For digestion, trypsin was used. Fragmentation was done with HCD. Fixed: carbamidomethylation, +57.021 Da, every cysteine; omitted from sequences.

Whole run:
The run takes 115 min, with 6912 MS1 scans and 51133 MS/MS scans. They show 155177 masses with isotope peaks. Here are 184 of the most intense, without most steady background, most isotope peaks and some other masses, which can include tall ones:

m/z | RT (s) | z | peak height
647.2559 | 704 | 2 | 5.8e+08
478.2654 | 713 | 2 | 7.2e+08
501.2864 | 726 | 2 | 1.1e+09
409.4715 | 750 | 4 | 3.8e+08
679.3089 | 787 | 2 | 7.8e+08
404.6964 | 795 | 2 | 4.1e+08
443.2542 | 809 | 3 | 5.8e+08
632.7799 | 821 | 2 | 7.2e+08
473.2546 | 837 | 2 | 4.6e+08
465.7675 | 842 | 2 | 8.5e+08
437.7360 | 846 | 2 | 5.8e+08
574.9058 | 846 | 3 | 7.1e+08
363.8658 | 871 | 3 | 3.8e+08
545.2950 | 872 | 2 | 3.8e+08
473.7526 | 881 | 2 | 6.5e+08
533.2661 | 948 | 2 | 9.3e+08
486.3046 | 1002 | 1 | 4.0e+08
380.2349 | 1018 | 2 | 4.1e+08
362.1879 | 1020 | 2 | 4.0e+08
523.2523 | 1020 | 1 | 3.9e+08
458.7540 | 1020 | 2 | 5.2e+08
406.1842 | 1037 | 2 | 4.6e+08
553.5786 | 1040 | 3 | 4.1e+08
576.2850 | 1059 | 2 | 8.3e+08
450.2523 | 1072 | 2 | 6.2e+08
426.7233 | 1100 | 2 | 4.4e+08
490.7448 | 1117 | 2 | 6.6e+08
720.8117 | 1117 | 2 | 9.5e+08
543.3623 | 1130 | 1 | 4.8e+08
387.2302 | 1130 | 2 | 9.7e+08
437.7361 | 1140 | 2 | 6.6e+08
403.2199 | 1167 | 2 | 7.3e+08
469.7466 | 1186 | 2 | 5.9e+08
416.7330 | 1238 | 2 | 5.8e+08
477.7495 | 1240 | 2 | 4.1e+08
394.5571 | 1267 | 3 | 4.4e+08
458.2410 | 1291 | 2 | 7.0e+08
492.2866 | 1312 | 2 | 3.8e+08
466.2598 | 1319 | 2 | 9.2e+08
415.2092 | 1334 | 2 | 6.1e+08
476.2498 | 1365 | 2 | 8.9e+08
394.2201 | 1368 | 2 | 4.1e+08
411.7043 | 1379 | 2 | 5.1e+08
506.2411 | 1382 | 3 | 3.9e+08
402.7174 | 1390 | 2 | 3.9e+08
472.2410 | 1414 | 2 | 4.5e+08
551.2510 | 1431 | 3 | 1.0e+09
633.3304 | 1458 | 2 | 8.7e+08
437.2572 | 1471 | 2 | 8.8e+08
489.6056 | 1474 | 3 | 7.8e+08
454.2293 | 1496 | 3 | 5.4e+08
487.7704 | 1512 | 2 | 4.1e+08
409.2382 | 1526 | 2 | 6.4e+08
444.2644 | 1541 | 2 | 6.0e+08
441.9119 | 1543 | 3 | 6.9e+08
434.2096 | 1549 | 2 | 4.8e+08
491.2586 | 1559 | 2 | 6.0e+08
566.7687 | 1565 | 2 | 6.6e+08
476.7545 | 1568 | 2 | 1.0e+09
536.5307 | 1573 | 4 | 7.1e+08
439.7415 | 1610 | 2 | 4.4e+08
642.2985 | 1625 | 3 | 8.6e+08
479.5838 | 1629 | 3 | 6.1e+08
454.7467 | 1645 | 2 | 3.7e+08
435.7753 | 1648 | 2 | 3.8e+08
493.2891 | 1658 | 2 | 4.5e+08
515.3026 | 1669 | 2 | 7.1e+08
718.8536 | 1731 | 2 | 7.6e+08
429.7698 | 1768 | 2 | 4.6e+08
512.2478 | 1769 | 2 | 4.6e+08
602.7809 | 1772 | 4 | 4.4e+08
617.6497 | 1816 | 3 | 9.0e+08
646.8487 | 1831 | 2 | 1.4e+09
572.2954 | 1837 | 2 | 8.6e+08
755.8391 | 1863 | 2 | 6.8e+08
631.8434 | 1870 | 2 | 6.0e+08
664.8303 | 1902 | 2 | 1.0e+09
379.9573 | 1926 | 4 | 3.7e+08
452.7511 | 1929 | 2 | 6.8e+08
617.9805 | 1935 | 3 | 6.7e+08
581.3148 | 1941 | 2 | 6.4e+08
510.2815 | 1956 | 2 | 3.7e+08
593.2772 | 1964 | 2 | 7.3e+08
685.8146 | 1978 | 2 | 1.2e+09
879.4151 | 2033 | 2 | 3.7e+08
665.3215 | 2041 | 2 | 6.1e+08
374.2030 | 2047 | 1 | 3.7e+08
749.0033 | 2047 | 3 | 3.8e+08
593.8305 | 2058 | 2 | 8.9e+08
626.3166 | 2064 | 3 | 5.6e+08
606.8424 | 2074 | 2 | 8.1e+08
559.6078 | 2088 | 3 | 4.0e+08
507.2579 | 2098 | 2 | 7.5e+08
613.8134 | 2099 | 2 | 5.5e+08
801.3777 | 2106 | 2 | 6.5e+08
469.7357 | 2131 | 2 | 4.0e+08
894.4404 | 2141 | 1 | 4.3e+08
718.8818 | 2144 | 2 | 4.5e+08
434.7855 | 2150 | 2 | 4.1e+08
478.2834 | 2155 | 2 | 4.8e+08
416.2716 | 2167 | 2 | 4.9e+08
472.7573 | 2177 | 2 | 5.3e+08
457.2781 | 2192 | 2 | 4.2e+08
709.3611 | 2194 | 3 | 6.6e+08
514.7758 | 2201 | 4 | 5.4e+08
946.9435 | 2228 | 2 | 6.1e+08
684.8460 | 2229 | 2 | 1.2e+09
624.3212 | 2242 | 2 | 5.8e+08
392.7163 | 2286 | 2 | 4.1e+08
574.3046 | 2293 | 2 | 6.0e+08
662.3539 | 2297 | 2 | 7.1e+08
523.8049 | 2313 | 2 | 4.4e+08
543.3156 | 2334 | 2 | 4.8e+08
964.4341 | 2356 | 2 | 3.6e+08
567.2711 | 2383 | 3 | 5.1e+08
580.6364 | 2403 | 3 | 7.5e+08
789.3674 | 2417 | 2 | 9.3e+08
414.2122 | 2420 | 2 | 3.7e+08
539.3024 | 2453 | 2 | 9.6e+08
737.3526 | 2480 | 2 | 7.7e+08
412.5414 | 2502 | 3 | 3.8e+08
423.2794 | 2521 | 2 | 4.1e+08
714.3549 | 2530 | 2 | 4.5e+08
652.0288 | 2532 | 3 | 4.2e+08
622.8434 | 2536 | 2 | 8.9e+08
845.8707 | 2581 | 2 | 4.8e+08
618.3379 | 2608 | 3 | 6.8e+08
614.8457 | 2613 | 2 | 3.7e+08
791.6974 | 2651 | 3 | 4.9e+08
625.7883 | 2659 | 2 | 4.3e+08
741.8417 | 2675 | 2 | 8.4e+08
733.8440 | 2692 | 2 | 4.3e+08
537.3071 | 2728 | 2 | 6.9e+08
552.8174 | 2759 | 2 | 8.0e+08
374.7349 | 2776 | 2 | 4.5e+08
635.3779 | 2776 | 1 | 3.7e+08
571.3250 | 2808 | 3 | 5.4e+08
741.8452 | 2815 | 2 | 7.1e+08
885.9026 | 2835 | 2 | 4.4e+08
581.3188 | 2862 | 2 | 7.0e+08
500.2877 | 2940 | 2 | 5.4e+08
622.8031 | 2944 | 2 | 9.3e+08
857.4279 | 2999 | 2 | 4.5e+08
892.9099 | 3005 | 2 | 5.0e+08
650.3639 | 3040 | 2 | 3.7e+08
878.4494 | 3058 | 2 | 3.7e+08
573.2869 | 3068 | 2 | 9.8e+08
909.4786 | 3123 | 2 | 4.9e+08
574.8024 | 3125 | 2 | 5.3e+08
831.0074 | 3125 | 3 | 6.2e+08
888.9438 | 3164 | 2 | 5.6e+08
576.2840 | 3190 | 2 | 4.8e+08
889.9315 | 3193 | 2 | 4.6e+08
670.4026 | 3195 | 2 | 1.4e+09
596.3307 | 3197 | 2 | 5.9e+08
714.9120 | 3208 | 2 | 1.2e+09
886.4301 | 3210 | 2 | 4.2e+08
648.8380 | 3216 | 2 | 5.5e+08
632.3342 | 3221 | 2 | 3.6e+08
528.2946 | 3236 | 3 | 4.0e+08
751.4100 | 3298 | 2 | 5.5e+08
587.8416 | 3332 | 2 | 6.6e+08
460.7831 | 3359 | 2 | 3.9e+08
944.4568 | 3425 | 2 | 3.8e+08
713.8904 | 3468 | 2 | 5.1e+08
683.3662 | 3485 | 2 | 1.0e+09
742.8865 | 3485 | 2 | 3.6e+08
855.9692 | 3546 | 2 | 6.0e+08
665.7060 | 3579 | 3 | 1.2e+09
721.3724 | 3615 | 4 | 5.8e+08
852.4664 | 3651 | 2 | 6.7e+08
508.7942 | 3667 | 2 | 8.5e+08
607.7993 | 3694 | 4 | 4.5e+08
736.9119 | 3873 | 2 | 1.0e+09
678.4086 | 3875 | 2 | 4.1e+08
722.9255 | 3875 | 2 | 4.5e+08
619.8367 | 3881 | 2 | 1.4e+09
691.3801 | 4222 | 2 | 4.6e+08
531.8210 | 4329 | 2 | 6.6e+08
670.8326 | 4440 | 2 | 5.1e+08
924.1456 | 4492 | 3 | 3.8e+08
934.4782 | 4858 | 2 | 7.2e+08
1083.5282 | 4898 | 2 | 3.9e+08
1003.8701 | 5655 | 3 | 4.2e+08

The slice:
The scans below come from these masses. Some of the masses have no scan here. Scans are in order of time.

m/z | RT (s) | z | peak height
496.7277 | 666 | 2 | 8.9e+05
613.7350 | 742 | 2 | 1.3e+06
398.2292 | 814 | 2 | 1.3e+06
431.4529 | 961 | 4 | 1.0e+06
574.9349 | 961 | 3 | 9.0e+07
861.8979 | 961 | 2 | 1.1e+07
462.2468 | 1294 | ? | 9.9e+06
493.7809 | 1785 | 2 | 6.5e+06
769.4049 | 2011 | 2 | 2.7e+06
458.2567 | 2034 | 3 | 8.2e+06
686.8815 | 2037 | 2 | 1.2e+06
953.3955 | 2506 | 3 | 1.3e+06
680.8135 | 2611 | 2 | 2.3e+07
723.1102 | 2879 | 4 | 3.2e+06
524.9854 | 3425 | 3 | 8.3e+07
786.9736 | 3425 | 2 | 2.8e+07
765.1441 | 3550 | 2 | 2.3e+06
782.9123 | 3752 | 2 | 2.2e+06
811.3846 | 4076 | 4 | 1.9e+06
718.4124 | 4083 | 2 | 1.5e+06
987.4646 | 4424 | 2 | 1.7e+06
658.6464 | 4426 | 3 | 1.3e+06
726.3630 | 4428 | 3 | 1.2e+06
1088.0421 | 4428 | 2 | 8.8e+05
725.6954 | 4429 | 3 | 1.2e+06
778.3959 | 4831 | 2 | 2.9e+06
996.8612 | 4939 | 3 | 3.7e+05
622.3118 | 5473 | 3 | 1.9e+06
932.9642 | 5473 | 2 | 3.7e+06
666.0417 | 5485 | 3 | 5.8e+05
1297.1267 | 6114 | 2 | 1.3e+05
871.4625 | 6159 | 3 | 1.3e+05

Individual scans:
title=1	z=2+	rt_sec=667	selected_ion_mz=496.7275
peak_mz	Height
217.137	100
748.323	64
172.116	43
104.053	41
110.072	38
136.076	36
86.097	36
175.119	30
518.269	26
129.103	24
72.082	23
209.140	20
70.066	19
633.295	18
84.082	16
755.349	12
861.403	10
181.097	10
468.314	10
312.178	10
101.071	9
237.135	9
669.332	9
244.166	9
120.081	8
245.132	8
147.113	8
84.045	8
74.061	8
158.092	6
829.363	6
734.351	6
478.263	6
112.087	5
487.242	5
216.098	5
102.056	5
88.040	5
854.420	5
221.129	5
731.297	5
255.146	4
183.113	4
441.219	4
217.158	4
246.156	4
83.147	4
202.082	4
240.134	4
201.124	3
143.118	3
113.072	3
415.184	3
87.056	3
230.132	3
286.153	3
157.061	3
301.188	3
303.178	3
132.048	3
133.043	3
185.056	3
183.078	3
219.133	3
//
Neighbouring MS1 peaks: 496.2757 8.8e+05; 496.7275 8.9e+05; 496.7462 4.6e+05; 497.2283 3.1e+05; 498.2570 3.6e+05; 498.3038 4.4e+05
Peak assignments: 84.045 -> Q-17 immonium, 86.097 -> L/I immonium, 88.040 -> D immonium, 101.071 -> Q immonium, 104.053 -> M immonium, 112.087 -> R-17 immonium, 158.092 -> y1-17, 175.119 -> y1, 216.098 -> internal-SQ, 217.137 -> a2, 245.132 -> b2, 286.153 -> y3-17, 303.178 -> y3, 518.269 -> y5, 633.295 -> y6, 731.297 -> y7-17, 748.323 -> y7, 861.403 -> y8
Assignment: MIDDSQAGR
Probability correct: 99%

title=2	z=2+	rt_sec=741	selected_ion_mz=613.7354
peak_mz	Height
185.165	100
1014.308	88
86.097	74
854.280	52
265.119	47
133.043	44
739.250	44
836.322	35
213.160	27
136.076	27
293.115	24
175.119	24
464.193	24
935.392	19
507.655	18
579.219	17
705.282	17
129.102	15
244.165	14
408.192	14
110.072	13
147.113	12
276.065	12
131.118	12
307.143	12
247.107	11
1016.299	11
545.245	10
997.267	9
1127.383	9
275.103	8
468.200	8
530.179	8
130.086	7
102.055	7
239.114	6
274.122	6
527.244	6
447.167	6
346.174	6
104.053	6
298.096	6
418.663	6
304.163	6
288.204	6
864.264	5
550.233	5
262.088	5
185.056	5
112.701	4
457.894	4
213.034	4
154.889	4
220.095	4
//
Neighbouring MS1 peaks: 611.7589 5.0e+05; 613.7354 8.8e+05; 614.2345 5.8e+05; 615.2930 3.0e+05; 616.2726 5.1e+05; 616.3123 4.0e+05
Peak assignments: 86.097 -> L/I immonium, 102.055 -> E immonium, 133.043 -> C(cam) immonium, 175.119 -> y1, 185.165 -> a2, 213.160 -> b2, 274.122 -> internal-LC, 276.065 -> internal-CD, 304.163 -> y2, 447.167 -> y3-17, 464.193 -> y3, 507.655 -> y7^2, 579.219 -> y4, 739.250 -> y5, 854.280 -> y6, 1014.308 -> y7, 1127.383 -> y8
Assignment: VLCDCDCER
Probability correct: 99%
Likely interfering peptide: EYVMCHTCK [z=2] - 147.113 -> y1, 293.115 -> b2, 307.143 -> y2, 408.192 -> y3, 705.282 -> y5, 836.322 -> y6, 935.392 -> y7

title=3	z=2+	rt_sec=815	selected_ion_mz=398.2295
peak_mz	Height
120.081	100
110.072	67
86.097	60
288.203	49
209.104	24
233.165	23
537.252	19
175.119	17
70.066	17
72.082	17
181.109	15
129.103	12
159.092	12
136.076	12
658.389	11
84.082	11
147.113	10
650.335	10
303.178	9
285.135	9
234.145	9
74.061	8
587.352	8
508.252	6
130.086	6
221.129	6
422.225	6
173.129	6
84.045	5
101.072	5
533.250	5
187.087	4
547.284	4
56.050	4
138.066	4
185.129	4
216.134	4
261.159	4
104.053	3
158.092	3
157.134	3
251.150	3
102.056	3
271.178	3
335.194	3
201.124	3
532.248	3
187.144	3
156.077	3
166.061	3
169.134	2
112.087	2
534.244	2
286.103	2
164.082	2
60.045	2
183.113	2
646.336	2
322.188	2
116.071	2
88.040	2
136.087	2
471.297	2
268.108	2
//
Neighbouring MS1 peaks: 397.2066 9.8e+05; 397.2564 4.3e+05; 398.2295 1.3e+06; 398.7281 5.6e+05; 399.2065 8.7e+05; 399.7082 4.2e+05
Peak assignments: 86.097 -> L/I immonium, 88.040 -> D immonium, 110.072 -> H immonium, 112.087 -> R-17 immonium, 157.134 -> internal-AL-28, 158.092 -> y1-17, 175.119 -> y1, 181.109 -> a2, 185.129 -> internal-AL, 209.104 -> b2, 271.178 -> y2-17, 288.203 -> y2, 322.188 -> b3, 508.252 -> b5, 587.352 -> y5, 658.389 -> y6
Assignment: HALADIR
Probability correct: 50%
Lower-ranked matches: HALADLR (prob. 50%)

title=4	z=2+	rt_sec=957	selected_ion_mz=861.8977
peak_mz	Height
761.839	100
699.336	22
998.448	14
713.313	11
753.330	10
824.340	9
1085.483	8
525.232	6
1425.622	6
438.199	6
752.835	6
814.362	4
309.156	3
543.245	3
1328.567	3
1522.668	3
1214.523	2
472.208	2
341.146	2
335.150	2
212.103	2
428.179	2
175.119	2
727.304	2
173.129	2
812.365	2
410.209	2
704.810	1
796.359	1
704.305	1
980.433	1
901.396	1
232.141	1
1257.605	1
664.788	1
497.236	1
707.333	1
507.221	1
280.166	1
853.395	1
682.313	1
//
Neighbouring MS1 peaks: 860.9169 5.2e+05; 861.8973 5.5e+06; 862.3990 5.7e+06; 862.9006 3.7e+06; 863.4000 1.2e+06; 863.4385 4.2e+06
Peak assignments: 173.129 -> a2, 175.119 -> y1, 212.103 -> internal-PN, 280.166 -> b3-18, 309.156 -> internal-PPN, 335.150 -> y2, 341.146 -> internal-PNE, 428.179 -> internal-PNES, 438.199 -> internal-PPNE, 472.208 -> y3, 525.232 -> y4-18, 543.245 -> y4, 664.788 -> y12^2, 682.313 -> y6-17, 699.336 -> y6, 704.305 -> y13-18^2, 704.810 -> y13-18^2 M+1, 707.333 -> b7-18, 713.313 -> y13^2, 752.835 -> y14-18^2, 753.330 -> y14-17^2, 761.839 -> y14^2, 812.365 -> y15^2, 814.362 -> y7, 901.396 -> y8, 980.433 -> y9-18, 998.448 -> y9, 1085.483 -> y10, 1214.523 -> y11, 1328.567 -> y12, 1425.622 -> y13, 1522.668 -> y14
Assignment: VTPPNESPSN(+0.98)GVAHCR
Probability correct: 99%

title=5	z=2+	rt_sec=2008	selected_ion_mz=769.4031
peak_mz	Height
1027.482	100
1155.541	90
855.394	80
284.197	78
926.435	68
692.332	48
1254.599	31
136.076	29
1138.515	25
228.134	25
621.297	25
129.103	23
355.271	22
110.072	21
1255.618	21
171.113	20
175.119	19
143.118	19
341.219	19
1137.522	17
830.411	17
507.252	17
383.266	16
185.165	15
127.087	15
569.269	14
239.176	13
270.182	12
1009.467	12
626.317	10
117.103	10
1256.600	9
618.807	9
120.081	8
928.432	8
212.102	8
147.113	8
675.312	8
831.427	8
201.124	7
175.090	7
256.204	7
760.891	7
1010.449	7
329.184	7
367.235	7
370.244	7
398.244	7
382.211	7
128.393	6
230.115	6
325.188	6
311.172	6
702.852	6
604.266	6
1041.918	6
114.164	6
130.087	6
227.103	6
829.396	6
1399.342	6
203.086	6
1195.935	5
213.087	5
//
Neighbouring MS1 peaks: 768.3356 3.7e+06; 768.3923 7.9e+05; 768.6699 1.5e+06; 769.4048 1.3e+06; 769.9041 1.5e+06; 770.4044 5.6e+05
Peak assignments: 136.076 -> Y immonium, 143.118 -> a2, 171.113 -> b2, 175.119 -> y1, 212.102 -> internal-QT-18, 228.134 -> internal-VQ, 230.115 -> internal-QT, 256.204 -> a3, 270.182 -> internal-GIV, 284.197 -> b3, 311.172 -> internal-VQT-18, 329.184 -> internal-VQT, 341.219 -> internal-IVQ, 355.271 -> a4, 383.266 -> b4, 507.252 -> y5, 569.269 -> y11-18^2, 604.266 -> y6-17, 618.807 -> y12-18^2, 621.297 -> y6, 675.312 -> y7-17, 692.332 -> y7, 760.891 -> precursor-17^2, 855.394 -> y8, 926.435 -> y9, 1009.467 -> y10-18, 1010.449 -> y10-17, 1027.482 -> y10, 1137.522 -> y11-18, 1138.515 -> y11-17, 1155.541 -> y11, 1254.599 -> y12
Assignment: LGIVQTAYANGSSTR
Probability correct: 99%

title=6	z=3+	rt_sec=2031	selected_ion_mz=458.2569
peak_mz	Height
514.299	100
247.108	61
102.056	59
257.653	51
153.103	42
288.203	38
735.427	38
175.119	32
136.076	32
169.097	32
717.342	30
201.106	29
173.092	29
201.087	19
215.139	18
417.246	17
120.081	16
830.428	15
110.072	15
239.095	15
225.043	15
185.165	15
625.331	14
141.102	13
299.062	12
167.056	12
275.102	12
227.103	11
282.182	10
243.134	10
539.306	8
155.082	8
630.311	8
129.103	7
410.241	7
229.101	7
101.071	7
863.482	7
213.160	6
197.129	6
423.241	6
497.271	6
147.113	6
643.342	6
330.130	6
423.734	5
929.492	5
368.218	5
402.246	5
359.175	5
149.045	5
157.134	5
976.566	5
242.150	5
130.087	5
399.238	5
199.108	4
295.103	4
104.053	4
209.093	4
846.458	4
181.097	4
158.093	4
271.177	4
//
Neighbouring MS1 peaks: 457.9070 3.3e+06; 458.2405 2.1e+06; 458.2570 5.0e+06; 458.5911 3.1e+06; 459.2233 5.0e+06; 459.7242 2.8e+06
Peak assignments: 101.071 -> Q immonium, 104.053 -> M immonium, 110.072 -> H immonium, 158.093 -> y1-17, 175.119 -> y1, 201.106 -> a2, 229.101 -> b2, 368.218 -> y6^2, 402.246 -> y3, 423.734 -> y7-17^2, 539.306 -> y4, 735.427 -> y6, 846.458 -> y7-17, 863.482 -> y7, 976.566 -> y8
Assignment: PMPAIQPVHINR
Probability correct: 98%

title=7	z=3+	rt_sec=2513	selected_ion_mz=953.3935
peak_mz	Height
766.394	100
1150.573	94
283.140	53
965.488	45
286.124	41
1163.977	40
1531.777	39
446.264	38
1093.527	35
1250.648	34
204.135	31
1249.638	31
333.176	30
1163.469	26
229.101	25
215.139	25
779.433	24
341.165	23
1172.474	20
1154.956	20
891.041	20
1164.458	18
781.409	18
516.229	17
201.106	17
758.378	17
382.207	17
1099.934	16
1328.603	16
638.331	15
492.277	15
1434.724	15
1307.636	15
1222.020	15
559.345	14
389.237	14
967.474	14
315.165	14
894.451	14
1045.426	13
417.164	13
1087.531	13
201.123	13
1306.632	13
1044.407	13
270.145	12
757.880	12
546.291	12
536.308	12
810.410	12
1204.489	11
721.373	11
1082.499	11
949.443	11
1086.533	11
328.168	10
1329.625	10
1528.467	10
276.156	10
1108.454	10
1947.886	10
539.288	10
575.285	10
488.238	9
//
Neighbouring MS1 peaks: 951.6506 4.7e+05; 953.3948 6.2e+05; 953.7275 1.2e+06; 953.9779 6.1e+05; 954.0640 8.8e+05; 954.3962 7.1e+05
Peak assignments: 276.156 -> y2, 286.124 -> b3, 382.207 -> y7-18^2, 389.237 -> y3, 417.164 -> b4, 488.238 -> a5, 516.229 -> b5, 536.308 -> y4, 781.409 -> y7, 967.474 -> y9, 1163.469 -> y20-17^2, 1163.977 -> y20-17^2 M+1
Assignment: MGPMVQQMQSHCDSCNGEGSTFLEK
Probability correct: 90%

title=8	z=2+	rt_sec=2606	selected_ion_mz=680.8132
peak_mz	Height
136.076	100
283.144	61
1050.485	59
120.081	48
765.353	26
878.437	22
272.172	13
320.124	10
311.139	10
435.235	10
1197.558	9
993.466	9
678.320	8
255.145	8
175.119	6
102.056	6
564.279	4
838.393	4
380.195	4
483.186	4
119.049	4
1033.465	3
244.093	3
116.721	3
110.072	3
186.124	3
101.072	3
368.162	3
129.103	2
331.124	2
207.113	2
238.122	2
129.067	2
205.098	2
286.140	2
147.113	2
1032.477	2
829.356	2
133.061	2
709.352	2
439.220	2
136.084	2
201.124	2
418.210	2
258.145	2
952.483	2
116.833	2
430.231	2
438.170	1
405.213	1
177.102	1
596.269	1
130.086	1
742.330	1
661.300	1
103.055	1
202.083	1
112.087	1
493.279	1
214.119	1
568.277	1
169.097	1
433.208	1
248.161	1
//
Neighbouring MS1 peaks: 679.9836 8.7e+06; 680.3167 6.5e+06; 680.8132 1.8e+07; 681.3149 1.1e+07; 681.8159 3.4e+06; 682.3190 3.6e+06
Peak assignments: 102.056 -> E immonium, 112.087 -> R-17 immonium, 120.081 -> F immonium, 136.076 -> Y immonium, 175.119 -> y1, 177.102 -> internal-FG-28, 201.124 -> internal-LS, 202.083 -> internal-SN, 205.098 -> internal-FG, 244.093 -> internal-NE, 255.145 -> y2-17, 272.172 -> y2, 283.144 -> a2, 286.140 -> internal-GDL, 311.139 -> b2, 320.124 -> internal-FGD, 331.124 -> internal-SNE, 368.162 -> b3, 418.210 -> y3-17, 433.208 -> internal-FGDL, 435.235 -> y3, 483.186 -> b4, 564.279 -> y4, 568.277 -> a5, 596.269 -> b5, 661.300 -> y5-17, 678.320 -> y5, 765.353 -> y6, 878.437 -> y7, 993.466 -> y8, 1032.477 -> y9-18, 1033.465 -> y9-17, 1050.485 -> y9, 1197.558 -> y10
Assignment: YFGDLSNEYPR
Probability correct: 99%
Likely interfering peptide: IEHITDEIEQSTSDYEK [z=3] - 147.113 -> y1, 380.195 -> b3, 439.220 -> y3, 493.279 -> b4, 709.352 -> b6, 742.330 -> y6, 829.356 -> y7, 838.393 -> b7

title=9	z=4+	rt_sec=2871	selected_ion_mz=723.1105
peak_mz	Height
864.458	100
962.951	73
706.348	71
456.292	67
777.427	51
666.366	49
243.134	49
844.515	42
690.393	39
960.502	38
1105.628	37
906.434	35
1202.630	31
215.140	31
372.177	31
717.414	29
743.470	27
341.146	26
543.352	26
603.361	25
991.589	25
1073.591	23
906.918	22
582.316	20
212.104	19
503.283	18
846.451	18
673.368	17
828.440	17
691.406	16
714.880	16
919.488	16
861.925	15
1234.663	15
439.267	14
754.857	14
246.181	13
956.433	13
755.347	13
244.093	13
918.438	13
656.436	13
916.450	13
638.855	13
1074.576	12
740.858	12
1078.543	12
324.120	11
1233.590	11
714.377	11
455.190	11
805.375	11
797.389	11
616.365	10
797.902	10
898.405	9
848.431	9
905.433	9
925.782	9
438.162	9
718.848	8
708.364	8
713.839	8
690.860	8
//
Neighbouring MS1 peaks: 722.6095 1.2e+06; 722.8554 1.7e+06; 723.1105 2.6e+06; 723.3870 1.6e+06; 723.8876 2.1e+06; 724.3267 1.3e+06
Peak assignments: none made
Assignment: no peptide assigned
A peptide near this m/z would explain some peaks: NPENFTSLSPIVK [z=2] - 212.104 -> b2, 246.181 -> y2, 341.146 -> b3, 455.190 -> b4, 543.352 -> y5, 656.436 -> y6, 743.470 -> y7, 844.515 -> y8, 991.589 -> y9, 1105.628 -> y10, 1234.663 -> y11

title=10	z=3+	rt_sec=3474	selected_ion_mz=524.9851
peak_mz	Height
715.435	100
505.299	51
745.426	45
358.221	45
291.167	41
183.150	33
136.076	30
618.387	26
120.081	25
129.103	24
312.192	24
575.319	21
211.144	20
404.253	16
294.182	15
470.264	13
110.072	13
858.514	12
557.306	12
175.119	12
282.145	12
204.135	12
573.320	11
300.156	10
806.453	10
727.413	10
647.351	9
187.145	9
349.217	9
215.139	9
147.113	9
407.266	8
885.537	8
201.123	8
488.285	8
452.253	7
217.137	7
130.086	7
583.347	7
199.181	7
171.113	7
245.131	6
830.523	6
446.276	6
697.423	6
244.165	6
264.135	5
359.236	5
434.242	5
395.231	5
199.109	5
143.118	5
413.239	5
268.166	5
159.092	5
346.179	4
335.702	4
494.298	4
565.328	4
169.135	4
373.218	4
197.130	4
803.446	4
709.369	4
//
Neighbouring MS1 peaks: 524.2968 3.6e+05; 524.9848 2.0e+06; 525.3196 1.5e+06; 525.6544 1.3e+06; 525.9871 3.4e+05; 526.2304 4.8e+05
Peak assignments: 120.081 -> F immonium, 129.103 -> y1-18, 130.086 -> y1-17, 143.118 -> internal-LG-28, 147.113 -> y1, 171.113 -> internal-LG, 183.150 -> internal-LP-28, 187.145 -> internal-TL-28, 197.130 -> internal-TL-18, 199.109 -> internal-PT, 201.123 -> internal-IS, 204.135 -> y2, 211.144 -> internal-LP, 215.139 -> internal-TL, 268.166 -> internal-GLP, 282.145 -> internal-PTT-18, 291.167 -> y3, 294.182 -> internal-PLT-18, 300.156 -> internal-PTT, 312.192 -> internal-PLT, 335.702 -> b6-18^2, 346.179 -> internal-FPT, 349.217 -> y7-18^2, 358.221 -> y7^2, 404.253 -> y4, 413.239 -> internal-PTTL, 470.264 -> internal-PTTLG, 505.299 -> y5, 557.306 -> b5-18, 575.319 -> b5, 583.347 -> internal-PTTLGL, 618.387 -> y6, 697.423 -> y7-18, 715.435 -> y7, 727.413 -> b7-18, 745.426 -> b7, 858.514 -> b8, 885.537 -> y9
Assignment: KFPTTLGLPLTISGK
Probability correct: 99%

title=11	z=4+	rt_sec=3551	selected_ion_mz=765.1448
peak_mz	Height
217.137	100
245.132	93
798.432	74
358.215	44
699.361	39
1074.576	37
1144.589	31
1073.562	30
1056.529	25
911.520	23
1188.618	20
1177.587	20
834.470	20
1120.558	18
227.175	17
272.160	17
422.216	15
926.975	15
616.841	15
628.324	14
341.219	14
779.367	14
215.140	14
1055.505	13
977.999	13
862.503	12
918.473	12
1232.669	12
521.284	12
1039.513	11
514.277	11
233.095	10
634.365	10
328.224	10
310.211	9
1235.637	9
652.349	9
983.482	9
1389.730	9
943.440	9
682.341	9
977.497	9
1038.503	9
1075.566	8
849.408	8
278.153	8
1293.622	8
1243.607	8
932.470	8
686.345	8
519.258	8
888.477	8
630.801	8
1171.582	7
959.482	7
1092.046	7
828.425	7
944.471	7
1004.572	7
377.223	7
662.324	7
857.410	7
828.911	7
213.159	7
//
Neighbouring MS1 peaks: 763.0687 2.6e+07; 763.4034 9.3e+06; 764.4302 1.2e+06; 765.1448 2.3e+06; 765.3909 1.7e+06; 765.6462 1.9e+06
Peak assignments: 213.159 -> internal-IV, 215.140 -> internal-LT, 217.137 -> a2, 227.175 -> internal-LL, 233.095 -> internal-TM, 245.132 -> b2, 278.153 -> y2, 310.211 -> internal-LLT-18, 328.224 -> internal-LLT, 358.215 -> b3, 377.223 -> y3, 422.216 -> internal-VANH, 514.277 -> y4, 628.324 -> y5, 682.341 -> y6-17, 699.361 -> y6, 798.432 -> y7, 911.520 -> y8, 926.975 -> y16^2, 977.497 -> y17^2, 977.999 -> y17^2 M+1, 983.482 -> b19-17^2, 1056.529 -> y19^2, 1074.576 -> y9, 1092.046 -> y20^2, 1120.558 -> y21^2, 1171.582 -> y10-17, 1177.587 -> y22^2, 1188.618 -> y10, 1293.622 -> y24^2
Assignment: IMLLTMNGAGTTPTHETVNYIVANHVMK as its M+1 isotope
Probability correct: 98%

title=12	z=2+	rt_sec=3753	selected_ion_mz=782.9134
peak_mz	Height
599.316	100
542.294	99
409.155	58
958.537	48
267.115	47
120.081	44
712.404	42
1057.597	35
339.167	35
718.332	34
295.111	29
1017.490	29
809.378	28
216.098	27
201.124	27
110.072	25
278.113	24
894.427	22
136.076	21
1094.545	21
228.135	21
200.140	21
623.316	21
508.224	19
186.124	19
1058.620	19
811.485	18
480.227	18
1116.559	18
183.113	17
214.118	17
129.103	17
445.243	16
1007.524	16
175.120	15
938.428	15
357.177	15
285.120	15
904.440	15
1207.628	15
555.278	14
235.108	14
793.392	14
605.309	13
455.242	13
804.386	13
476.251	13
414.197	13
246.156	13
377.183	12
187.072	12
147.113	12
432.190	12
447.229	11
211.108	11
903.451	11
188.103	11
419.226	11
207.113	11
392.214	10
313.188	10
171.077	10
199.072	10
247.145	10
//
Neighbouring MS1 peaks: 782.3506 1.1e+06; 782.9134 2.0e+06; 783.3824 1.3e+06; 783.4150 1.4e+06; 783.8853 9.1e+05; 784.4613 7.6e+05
Peak assignments: 120.081 -> F immonium, 129.103 -> y1-18, 136.076 -> Y immonium, 147.113 -> y1, 186.124 -> y2-18, 214.118 -> internal-NV, 247.145 -> internal-VF, 267.115 -> a2, 278.113 -> internal-YN, 295.111 -> b2, 313.188 -> internal-NVV, 339.167 -> internal-PPGS, 377.183 -> internal-YNV, 409.155 -> b3, 445.243 -> y5, 476.251 -> internal-YNVV, 480.227 -> a4, 508.224 -> b4, 542.294 -> y6, 599.316 -> y7, 712.404 -> y8, 958.537 -> y10, 1057.597 -> y11
Assignment: MYNVVFVLGPPGSGK
Probability correct: 99%
Likely interfering peptide: EVQLSLTSTWGSQK [z=2] - 357.177 -> b3, 419.226 -> y4, 605.309 -> y5, 894.427 -> y8, 1007.524 -> y9, 1094.545 -> y10, 1207.628 -> y11

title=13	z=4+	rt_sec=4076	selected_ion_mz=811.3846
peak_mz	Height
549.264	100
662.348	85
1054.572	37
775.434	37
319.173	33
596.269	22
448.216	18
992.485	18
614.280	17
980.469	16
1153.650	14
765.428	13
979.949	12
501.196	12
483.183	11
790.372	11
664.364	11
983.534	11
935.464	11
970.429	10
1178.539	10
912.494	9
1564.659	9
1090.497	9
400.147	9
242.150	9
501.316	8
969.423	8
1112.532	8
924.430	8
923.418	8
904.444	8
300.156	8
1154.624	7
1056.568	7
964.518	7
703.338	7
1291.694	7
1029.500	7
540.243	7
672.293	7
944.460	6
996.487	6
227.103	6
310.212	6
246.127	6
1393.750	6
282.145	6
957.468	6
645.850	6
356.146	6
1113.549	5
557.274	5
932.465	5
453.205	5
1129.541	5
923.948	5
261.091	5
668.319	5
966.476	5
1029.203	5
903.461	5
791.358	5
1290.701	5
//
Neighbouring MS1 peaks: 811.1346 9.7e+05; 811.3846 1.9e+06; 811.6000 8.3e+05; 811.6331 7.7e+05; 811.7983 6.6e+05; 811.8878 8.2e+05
Peak assignments: 242.150 -> b3, 261.091 -> internal-ME, 319.173 -> y3, 448.216 -> y4, 453.205 -> b5-17, 540.243 -> b6-17, 549.264 -> y5, 557.274 -> b6, 662.348 -> y6, 672.293 -> b7, 775.434 -> y7, 923.418 -> b17^2, 935.464 -> y8, 992.485 -> y9
Assignment: AGINNSDMEFVQFHPTGIYGAGCLITEGSR as its M+1 isotope
Probability correct: 90%

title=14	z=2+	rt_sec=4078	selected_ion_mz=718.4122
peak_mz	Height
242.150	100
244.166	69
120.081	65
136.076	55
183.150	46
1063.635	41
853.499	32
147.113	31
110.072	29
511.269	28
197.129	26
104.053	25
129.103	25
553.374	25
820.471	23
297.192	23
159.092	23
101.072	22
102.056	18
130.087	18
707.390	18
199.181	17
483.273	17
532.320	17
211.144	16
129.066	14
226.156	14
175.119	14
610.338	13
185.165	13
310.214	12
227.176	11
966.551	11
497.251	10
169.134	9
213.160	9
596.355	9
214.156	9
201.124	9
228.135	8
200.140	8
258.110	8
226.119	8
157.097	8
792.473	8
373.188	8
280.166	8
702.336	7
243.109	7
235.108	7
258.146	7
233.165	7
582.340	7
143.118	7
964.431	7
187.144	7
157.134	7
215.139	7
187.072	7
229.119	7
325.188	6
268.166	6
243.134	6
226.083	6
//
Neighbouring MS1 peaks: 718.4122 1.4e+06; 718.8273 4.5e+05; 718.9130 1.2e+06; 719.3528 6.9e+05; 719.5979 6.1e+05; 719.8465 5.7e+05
Peak assignments: 101.072 -> a2, 104.053 -> M immonium, 129.066 -> b2, 129.103 -> y1-18, 130.087 -> y1-17, 147.113 -> y1, 159.092 -> W immonium, 214.156 -> a3, 226.156 -> y2-18, 228.135 -> internal-IGG, 242.150 -> b3, 244.166 -> y2, 268.166 -> internal-PIG, 310.214 -> internal-PVI, 325.188 -> internal-PIGG, 373.188 -> b4, 511.269 -> internal-PIGGW, 532.320 -> y10^2, 553.374 -> y5, 853.499 -> y8, 1063.635 -> y10
Assignment: AGLMPIGGWPVIPK
Probability correct: 99%

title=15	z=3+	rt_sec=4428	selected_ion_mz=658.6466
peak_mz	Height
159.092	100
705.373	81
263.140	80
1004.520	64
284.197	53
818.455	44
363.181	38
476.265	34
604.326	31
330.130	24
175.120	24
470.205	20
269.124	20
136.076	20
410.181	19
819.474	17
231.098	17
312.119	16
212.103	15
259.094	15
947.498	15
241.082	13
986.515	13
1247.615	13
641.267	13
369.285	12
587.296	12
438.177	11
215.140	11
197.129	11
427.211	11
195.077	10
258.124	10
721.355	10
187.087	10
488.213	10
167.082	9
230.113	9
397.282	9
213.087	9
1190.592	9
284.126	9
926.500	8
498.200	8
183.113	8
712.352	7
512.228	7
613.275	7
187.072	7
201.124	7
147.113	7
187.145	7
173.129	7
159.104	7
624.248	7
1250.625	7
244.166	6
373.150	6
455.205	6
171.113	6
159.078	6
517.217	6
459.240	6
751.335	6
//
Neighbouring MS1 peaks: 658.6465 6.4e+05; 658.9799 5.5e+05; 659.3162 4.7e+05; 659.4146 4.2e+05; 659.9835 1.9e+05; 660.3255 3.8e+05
Peak assignments: 159.078 -> internal-GE-28, 159.092 -> W immonium, 171.113 -> internal-LG, 175.120 -> y1, 187.072 -> internal-GE, 187.145 -> internal-LT-28, 197.129 -> internal-LT-18, 212.103 -> internal-PN, 215.140 -> internal-LT, 230.113 -> internal-TQ, 231.098 -> a2, 241.082 -> b2-18, 258.124 -> internal-AW, 259.094 -> b2, 269.124 -> internal-PNG, 312.119 -> b3-18, 330.130 -> b3, 363.181 -> y3, 373.150 -> internal-WGE, 455.205 -> internal-WPNG, 459.240 -> y4-17, 476.265 -> y4, 498.200 -> b4-18, 512.228 -> internal-PNGWG, 587.296 -> y5-17, 604.326 -> y5, 641.267 -> internal-PNGWGE, 705.373 -> y6, 721.355 -> y13-17^2, 818.455 -> y7, 947.498 -> y8, 986.515 -> y9-18, 1004.520 -> y9, 1190.592 -> y10, 1247.615 -> y11
Assignment: EEAWPNGWGELTQLGMR
Probability correct: 99%

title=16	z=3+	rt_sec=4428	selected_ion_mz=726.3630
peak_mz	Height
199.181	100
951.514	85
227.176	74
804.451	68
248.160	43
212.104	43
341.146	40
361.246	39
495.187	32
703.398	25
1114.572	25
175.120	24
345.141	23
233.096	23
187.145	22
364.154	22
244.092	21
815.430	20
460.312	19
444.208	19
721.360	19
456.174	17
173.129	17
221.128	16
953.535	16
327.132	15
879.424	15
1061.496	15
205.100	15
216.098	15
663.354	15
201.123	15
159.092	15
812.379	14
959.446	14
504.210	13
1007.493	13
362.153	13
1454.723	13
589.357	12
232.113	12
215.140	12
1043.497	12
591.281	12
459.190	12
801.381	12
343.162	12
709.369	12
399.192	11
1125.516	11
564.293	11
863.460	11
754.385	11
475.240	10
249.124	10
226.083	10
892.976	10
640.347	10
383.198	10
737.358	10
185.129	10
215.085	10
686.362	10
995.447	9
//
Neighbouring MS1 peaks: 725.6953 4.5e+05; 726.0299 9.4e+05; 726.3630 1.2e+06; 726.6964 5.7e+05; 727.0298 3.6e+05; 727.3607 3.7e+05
Peak assignments: 187.145 -> internal-IT-28, 199.181 -> a2, 205.100 -> internal-MT-28, 212.104 -> internal-PN, 215.085 -> internal-MT-18, 215.140 -> internal-IT, 216.098 -> internal-TN, 221.128 -> internal-TF-28, 226.083 -> internal-NE-18, 227.176 -> b2, 233.096 -> internal-MT, 244.092 -> internal-NE, 248.160 -> y2, 249.124 -> internal-TF, 327.132 -> internal-DPN, 341.146 -> internal-PNE, 343.162 -> internal-NEV, 345.141 -> internal-TNE, 361.246 -> y3, 364.154 -> internal-TFD, 444.208 -> internal-TNEV, 456.174 -> internal-DPNE, 460.312 -> y4, 495.187 -> internal-MTFD, 504.210 -> internal-PNEY, 589.357 -> y5, 703.398 -> y6, 721.360 -> b6, 804.451 -> y7, 951.514 -> y8, 1043.497 -> b9-18, 1061.496 -> b9, 1114.572 -> y9, 1454.723 -> y12
Assignment: IIMTFDPNEYFTNEVITK as its M+2 isotope
Probability correct: 99%

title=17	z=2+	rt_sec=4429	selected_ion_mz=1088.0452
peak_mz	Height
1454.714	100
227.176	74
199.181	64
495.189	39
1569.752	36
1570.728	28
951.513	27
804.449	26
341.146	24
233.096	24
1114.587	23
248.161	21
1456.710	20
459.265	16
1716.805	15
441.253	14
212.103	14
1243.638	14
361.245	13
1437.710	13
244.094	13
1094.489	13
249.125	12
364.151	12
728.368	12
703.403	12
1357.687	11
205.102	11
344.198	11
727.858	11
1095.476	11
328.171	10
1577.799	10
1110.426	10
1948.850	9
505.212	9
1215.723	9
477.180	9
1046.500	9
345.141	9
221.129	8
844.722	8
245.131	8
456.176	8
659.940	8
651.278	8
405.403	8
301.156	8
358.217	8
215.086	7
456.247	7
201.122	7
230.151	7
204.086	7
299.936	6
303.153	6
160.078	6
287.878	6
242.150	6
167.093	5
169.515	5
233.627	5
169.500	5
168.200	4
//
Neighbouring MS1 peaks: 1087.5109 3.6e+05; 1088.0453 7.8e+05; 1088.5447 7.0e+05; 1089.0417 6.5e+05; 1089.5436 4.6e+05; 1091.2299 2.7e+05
Peak assignments: 199.181 -> a2, 205.102 -> internal-MT-28, 212.103 -> internal-PN, 215.086 -> internal-MT-18, 221.129 -> internal-TF-28, 227.176 -> b2, 230.151 -> y2-18, 233.096 -> internal-MT, 244.094 -> internal-NE, 245.131 -> internal-IM, 248.161 -> y2, 249.125 -> internal-TF, 341.146 -> internal-PNE, 345.141 -> internal-TNE, 358.217 -> b3, 361.245 -> y3, 364.151 -> internal-TFD, 441.253 -> b4-18, 456.176 -> internal-DPNE, 456.247 -> internal-NEVI, 459.265 -> b4, 495.189 -> internal-MTFD, 651.278 -> internal-PNEYF, 703.403 -> y6, 727.858 -> y12^2, 804.449 -> y7, 951.513 -> y8, 1114.587 -> y9, 1243.638 -> y10, 1357.687 -> y11, 1437.710 -> y12-17, 1454.714 -> y12, 1569.752 -> y13, 1716.805 -> y14
Assignment: IIMTFDPNEYFTNEVITK
Probability correct: 99%

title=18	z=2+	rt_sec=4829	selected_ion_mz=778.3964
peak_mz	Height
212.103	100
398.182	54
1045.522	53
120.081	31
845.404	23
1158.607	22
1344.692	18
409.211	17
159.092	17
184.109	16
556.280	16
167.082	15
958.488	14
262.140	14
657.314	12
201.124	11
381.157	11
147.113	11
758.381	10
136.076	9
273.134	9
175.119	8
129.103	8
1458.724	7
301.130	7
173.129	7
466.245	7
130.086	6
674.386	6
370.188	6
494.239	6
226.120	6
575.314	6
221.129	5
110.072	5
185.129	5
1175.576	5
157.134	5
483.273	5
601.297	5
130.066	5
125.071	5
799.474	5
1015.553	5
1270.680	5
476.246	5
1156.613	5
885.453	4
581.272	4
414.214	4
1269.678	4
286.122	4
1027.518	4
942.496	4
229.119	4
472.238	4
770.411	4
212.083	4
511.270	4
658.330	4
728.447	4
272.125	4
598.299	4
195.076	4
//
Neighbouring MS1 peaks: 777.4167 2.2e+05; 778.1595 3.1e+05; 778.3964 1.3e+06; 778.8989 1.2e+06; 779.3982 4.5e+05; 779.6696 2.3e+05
Peak assignments: 120.081 -> F immonium, 129.103 -> y1-18, 130.086 -> y1-17, 147.113 -> y1, 159.092 -> W immonium, 173.129 -> internal-LS-28, 184.109 -> a2, 195.076 -> b2-17, 201.124 -> internal-LS, 212.103 -> b2, 262.140 -> y2, 273.134 -> internal-NW-28, 301.130 -> internal-NW, 370.188 -> a3, 381.157 -> b3-17, 398.182 -> b3, 409.211 -> y3, 414.214 -> internal-NWL, 483.273 -> a4, 494.239 -> b4-17, 511.270 -> b4, 556.280 -> y4, 581.272 -> b5-17, 598.299 -> b5, 758.381 -> y6, 845.404 -> y7, 958.488 -> y8, 1027.518 -> y9-18, 1045.522 -> y9, 1158.607 -> y10, 1344.692 -> y11, 1458.724 -> y12
Assignment: PNWLSLSTTFFDK
Probability correct: 99%

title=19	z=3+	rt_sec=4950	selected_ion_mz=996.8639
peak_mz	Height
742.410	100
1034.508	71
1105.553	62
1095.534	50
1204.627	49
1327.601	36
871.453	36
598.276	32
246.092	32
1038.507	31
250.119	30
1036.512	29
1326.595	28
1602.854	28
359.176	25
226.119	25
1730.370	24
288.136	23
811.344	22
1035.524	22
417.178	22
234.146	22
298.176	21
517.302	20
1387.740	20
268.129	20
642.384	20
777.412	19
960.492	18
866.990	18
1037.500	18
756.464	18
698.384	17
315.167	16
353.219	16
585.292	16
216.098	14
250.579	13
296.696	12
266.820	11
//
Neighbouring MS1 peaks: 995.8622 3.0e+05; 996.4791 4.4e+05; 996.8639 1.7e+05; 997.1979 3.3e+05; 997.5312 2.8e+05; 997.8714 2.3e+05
Peak assignments: 288.136 -> b2, 315.167 -> internal-TVN, 417.178 -> b3, 517.302 -> y4, 742.410 -> y6, 871.453 -> y7, 1034.508 -> y8, 1105.553 -> y9, 1204.627 -> y10, 1602.854 -> y14
Assignment: TWETNLTLTVNLPTSLVAYEPQEQLK
Probability correct: 90%

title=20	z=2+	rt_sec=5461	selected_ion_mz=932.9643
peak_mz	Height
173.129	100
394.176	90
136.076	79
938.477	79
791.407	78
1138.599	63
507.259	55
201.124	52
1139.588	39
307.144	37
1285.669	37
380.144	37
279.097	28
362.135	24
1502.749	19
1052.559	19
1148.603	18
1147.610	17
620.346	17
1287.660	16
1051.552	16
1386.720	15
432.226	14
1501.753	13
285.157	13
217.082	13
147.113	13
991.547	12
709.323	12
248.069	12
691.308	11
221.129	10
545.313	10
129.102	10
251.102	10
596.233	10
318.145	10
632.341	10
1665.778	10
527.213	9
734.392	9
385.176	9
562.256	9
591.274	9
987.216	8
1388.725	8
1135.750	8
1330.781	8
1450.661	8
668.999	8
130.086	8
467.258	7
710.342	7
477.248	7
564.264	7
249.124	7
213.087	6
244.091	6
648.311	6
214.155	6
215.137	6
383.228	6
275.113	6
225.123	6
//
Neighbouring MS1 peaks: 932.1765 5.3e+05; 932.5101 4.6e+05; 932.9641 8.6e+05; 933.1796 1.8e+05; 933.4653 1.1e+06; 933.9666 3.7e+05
Peak assignments: 129.102 -> y1-18, 130.086 -> y1-17, 136.076 -> Y immonium, 147.113 -> y1, 173.129 -> a2, 201.124 -> b2, 217.082 -> internal-DT, 221.129 -> internal-TF-28, 248.069 -> internal-SC, 249.124 -> internal-TF, 251.102 -> internal-YD-28, 279.097 -> internal-YD, 285.157 -> internal-GNI, 307.144 -> y2, 362.135 -> internal-YDT-18, 380.144 -> internal-YDT, 394.176 -> y3, 432.226 -> internal-LFGN, 507.259 -> y4, 527.213 -> internal-YDTF, 562.256 -> b5-18, 620.346 -> y5, 709.323 -> b6-18, 734.392 -> y6, 791.407 -> y7, 938.477 -> y8, 1051.552 -> y9, 1052.559 -> y9 M+1, 1138.599 -> y10, 1285.669 -> y11, 1386.720 -> y12, 1501.753 -> y13, 1502.749 -> y13 M+1
Assignment: SIYDTFSLFGNILSCK
Probability correct: 99%

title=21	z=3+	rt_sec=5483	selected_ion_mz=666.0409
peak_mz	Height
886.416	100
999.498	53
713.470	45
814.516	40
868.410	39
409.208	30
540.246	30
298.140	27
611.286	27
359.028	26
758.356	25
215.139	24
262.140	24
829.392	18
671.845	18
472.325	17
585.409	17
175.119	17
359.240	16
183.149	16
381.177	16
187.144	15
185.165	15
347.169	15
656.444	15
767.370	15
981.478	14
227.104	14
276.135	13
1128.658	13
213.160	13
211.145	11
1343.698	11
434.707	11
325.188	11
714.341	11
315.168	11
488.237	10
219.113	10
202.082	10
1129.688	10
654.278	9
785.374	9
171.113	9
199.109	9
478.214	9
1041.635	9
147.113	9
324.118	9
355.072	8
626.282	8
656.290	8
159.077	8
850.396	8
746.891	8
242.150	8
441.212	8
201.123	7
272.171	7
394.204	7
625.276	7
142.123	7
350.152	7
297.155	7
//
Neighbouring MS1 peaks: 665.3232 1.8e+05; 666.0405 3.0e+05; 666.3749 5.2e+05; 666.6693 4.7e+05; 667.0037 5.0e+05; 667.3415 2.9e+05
Peak assignments: 175.119 -> y1, 324.118 -> b3-18, 359.240 -> y3, 472.325 -> y4, 585.409 -> y5, 656.290 -> b6, 656.444 -> y6, 713.470 -> y7, 814.516 -> y8, 1041.635 -> y11
Assignment: EDPINSIVSGGLTGALLAIR
Probability correct: 99%
Likely interfering peptide: LTGTDPEATIIGAFAMFDK [z=3] - 147.113 -> y1, 215.139 -> b2, 262.140 -> y2, 409.208 -> y3, 488.237 -> b5, 540.246 -> y4, 611.286 -> y5, 758.356 -> y6, 785.374 -> b8, 829.392 -> y7, 886.416 -> b9, 999.498 -> b10

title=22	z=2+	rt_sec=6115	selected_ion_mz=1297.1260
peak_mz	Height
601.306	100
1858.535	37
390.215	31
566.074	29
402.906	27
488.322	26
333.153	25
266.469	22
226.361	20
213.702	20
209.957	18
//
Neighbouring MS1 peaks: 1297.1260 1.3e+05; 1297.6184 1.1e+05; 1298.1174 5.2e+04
Peak assignments: 390.215 -> y3, 601.306 -> y5
Assignment: PESTNFTEEITQWVESLPNWGK as its M+1 isotope
Probability correct: 60%

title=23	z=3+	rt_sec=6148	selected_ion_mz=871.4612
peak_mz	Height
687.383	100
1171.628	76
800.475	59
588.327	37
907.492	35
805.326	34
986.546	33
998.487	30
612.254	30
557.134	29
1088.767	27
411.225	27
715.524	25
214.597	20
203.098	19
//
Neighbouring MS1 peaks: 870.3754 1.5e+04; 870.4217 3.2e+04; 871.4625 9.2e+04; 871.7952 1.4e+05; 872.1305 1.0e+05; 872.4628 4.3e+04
Peak assignments: 411.225 -> internal-PIEA, 588.327 -> y4, 687.383 -> b6, 800.475 -> y6, 986.546 -> y7, 1171.628 -> y9
Assignment: YPIEAIPQTDEALGQWLVNLWR
Probability correct: 60%

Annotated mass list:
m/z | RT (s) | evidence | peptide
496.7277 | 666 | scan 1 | MIDDSQAGR
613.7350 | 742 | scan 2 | VLCDCDCER
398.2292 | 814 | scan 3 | HALADIR (I or L uncertain)
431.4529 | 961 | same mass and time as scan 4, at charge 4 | VTPPNESPSN(+0.98)GVAHCR
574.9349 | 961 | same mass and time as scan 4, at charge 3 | VTPPNESPSN(+0.98)GVAHCR
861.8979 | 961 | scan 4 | VTPPNESPSN(+0.98)GVAHCR
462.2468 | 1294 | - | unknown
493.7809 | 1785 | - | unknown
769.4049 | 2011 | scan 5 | LGIVQTAYANGSSTR
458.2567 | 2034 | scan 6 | PMPAIQPVHINR
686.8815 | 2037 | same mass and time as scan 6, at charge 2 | PMPAIQPVHINR
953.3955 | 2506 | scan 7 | MGPMVQQMQSHCDSCNGEGSTFLEK
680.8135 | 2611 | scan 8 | YFGDLSNEYPR
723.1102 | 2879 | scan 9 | unknown
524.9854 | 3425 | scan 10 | KFPTTLGLPLTISGK
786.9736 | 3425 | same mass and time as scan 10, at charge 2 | KFPTTLGLPLTISGK
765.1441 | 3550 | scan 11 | IMLLTMNGAGTTPTHETVNYIVANHVMK as its M+1 isotope
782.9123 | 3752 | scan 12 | MYNVVFVLGPPGSGK
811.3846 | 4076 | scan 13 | AGINNSDMEFVQFHPTGIYGAGCLITEGSR as its M+1 isotope
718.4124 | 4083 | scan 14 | AGLMPIGGWPVIPK
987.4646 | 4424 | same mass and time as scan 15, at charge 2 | EEAWPNGWGELTQLGMR
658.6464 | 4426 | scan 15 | EEAWPNGWGELTQLGMR
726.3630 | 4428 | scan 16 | IIMTFDPNEYFTNEVITK as its M+2 isotope
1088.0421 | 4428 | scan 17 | IIMTFDPNEYFTNEVITK
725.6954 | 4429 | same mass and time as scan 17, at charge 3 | IIMTFDPNEYFTNEVITK
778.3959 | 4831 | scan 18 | PNWLSLSTTFFDK
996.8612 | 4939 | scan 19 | TWETNLTLTVNLPTSLVAYEPQEQLK
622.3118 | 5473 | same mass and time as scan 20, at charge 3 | SIYDTFSLFGNILSCK
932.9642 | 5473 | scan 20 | SIYDTFSLFGNILSCK
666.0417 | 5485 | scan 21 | EDPINSIVSGGLTGALLAIR
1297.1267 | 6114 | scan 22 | PESTNFTEEITQWVESLPNWGK as its M+1 isotope (uncertain)
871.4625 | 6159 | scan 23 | YPIEAIPQTDEALGQWLVNLWR (uncertain)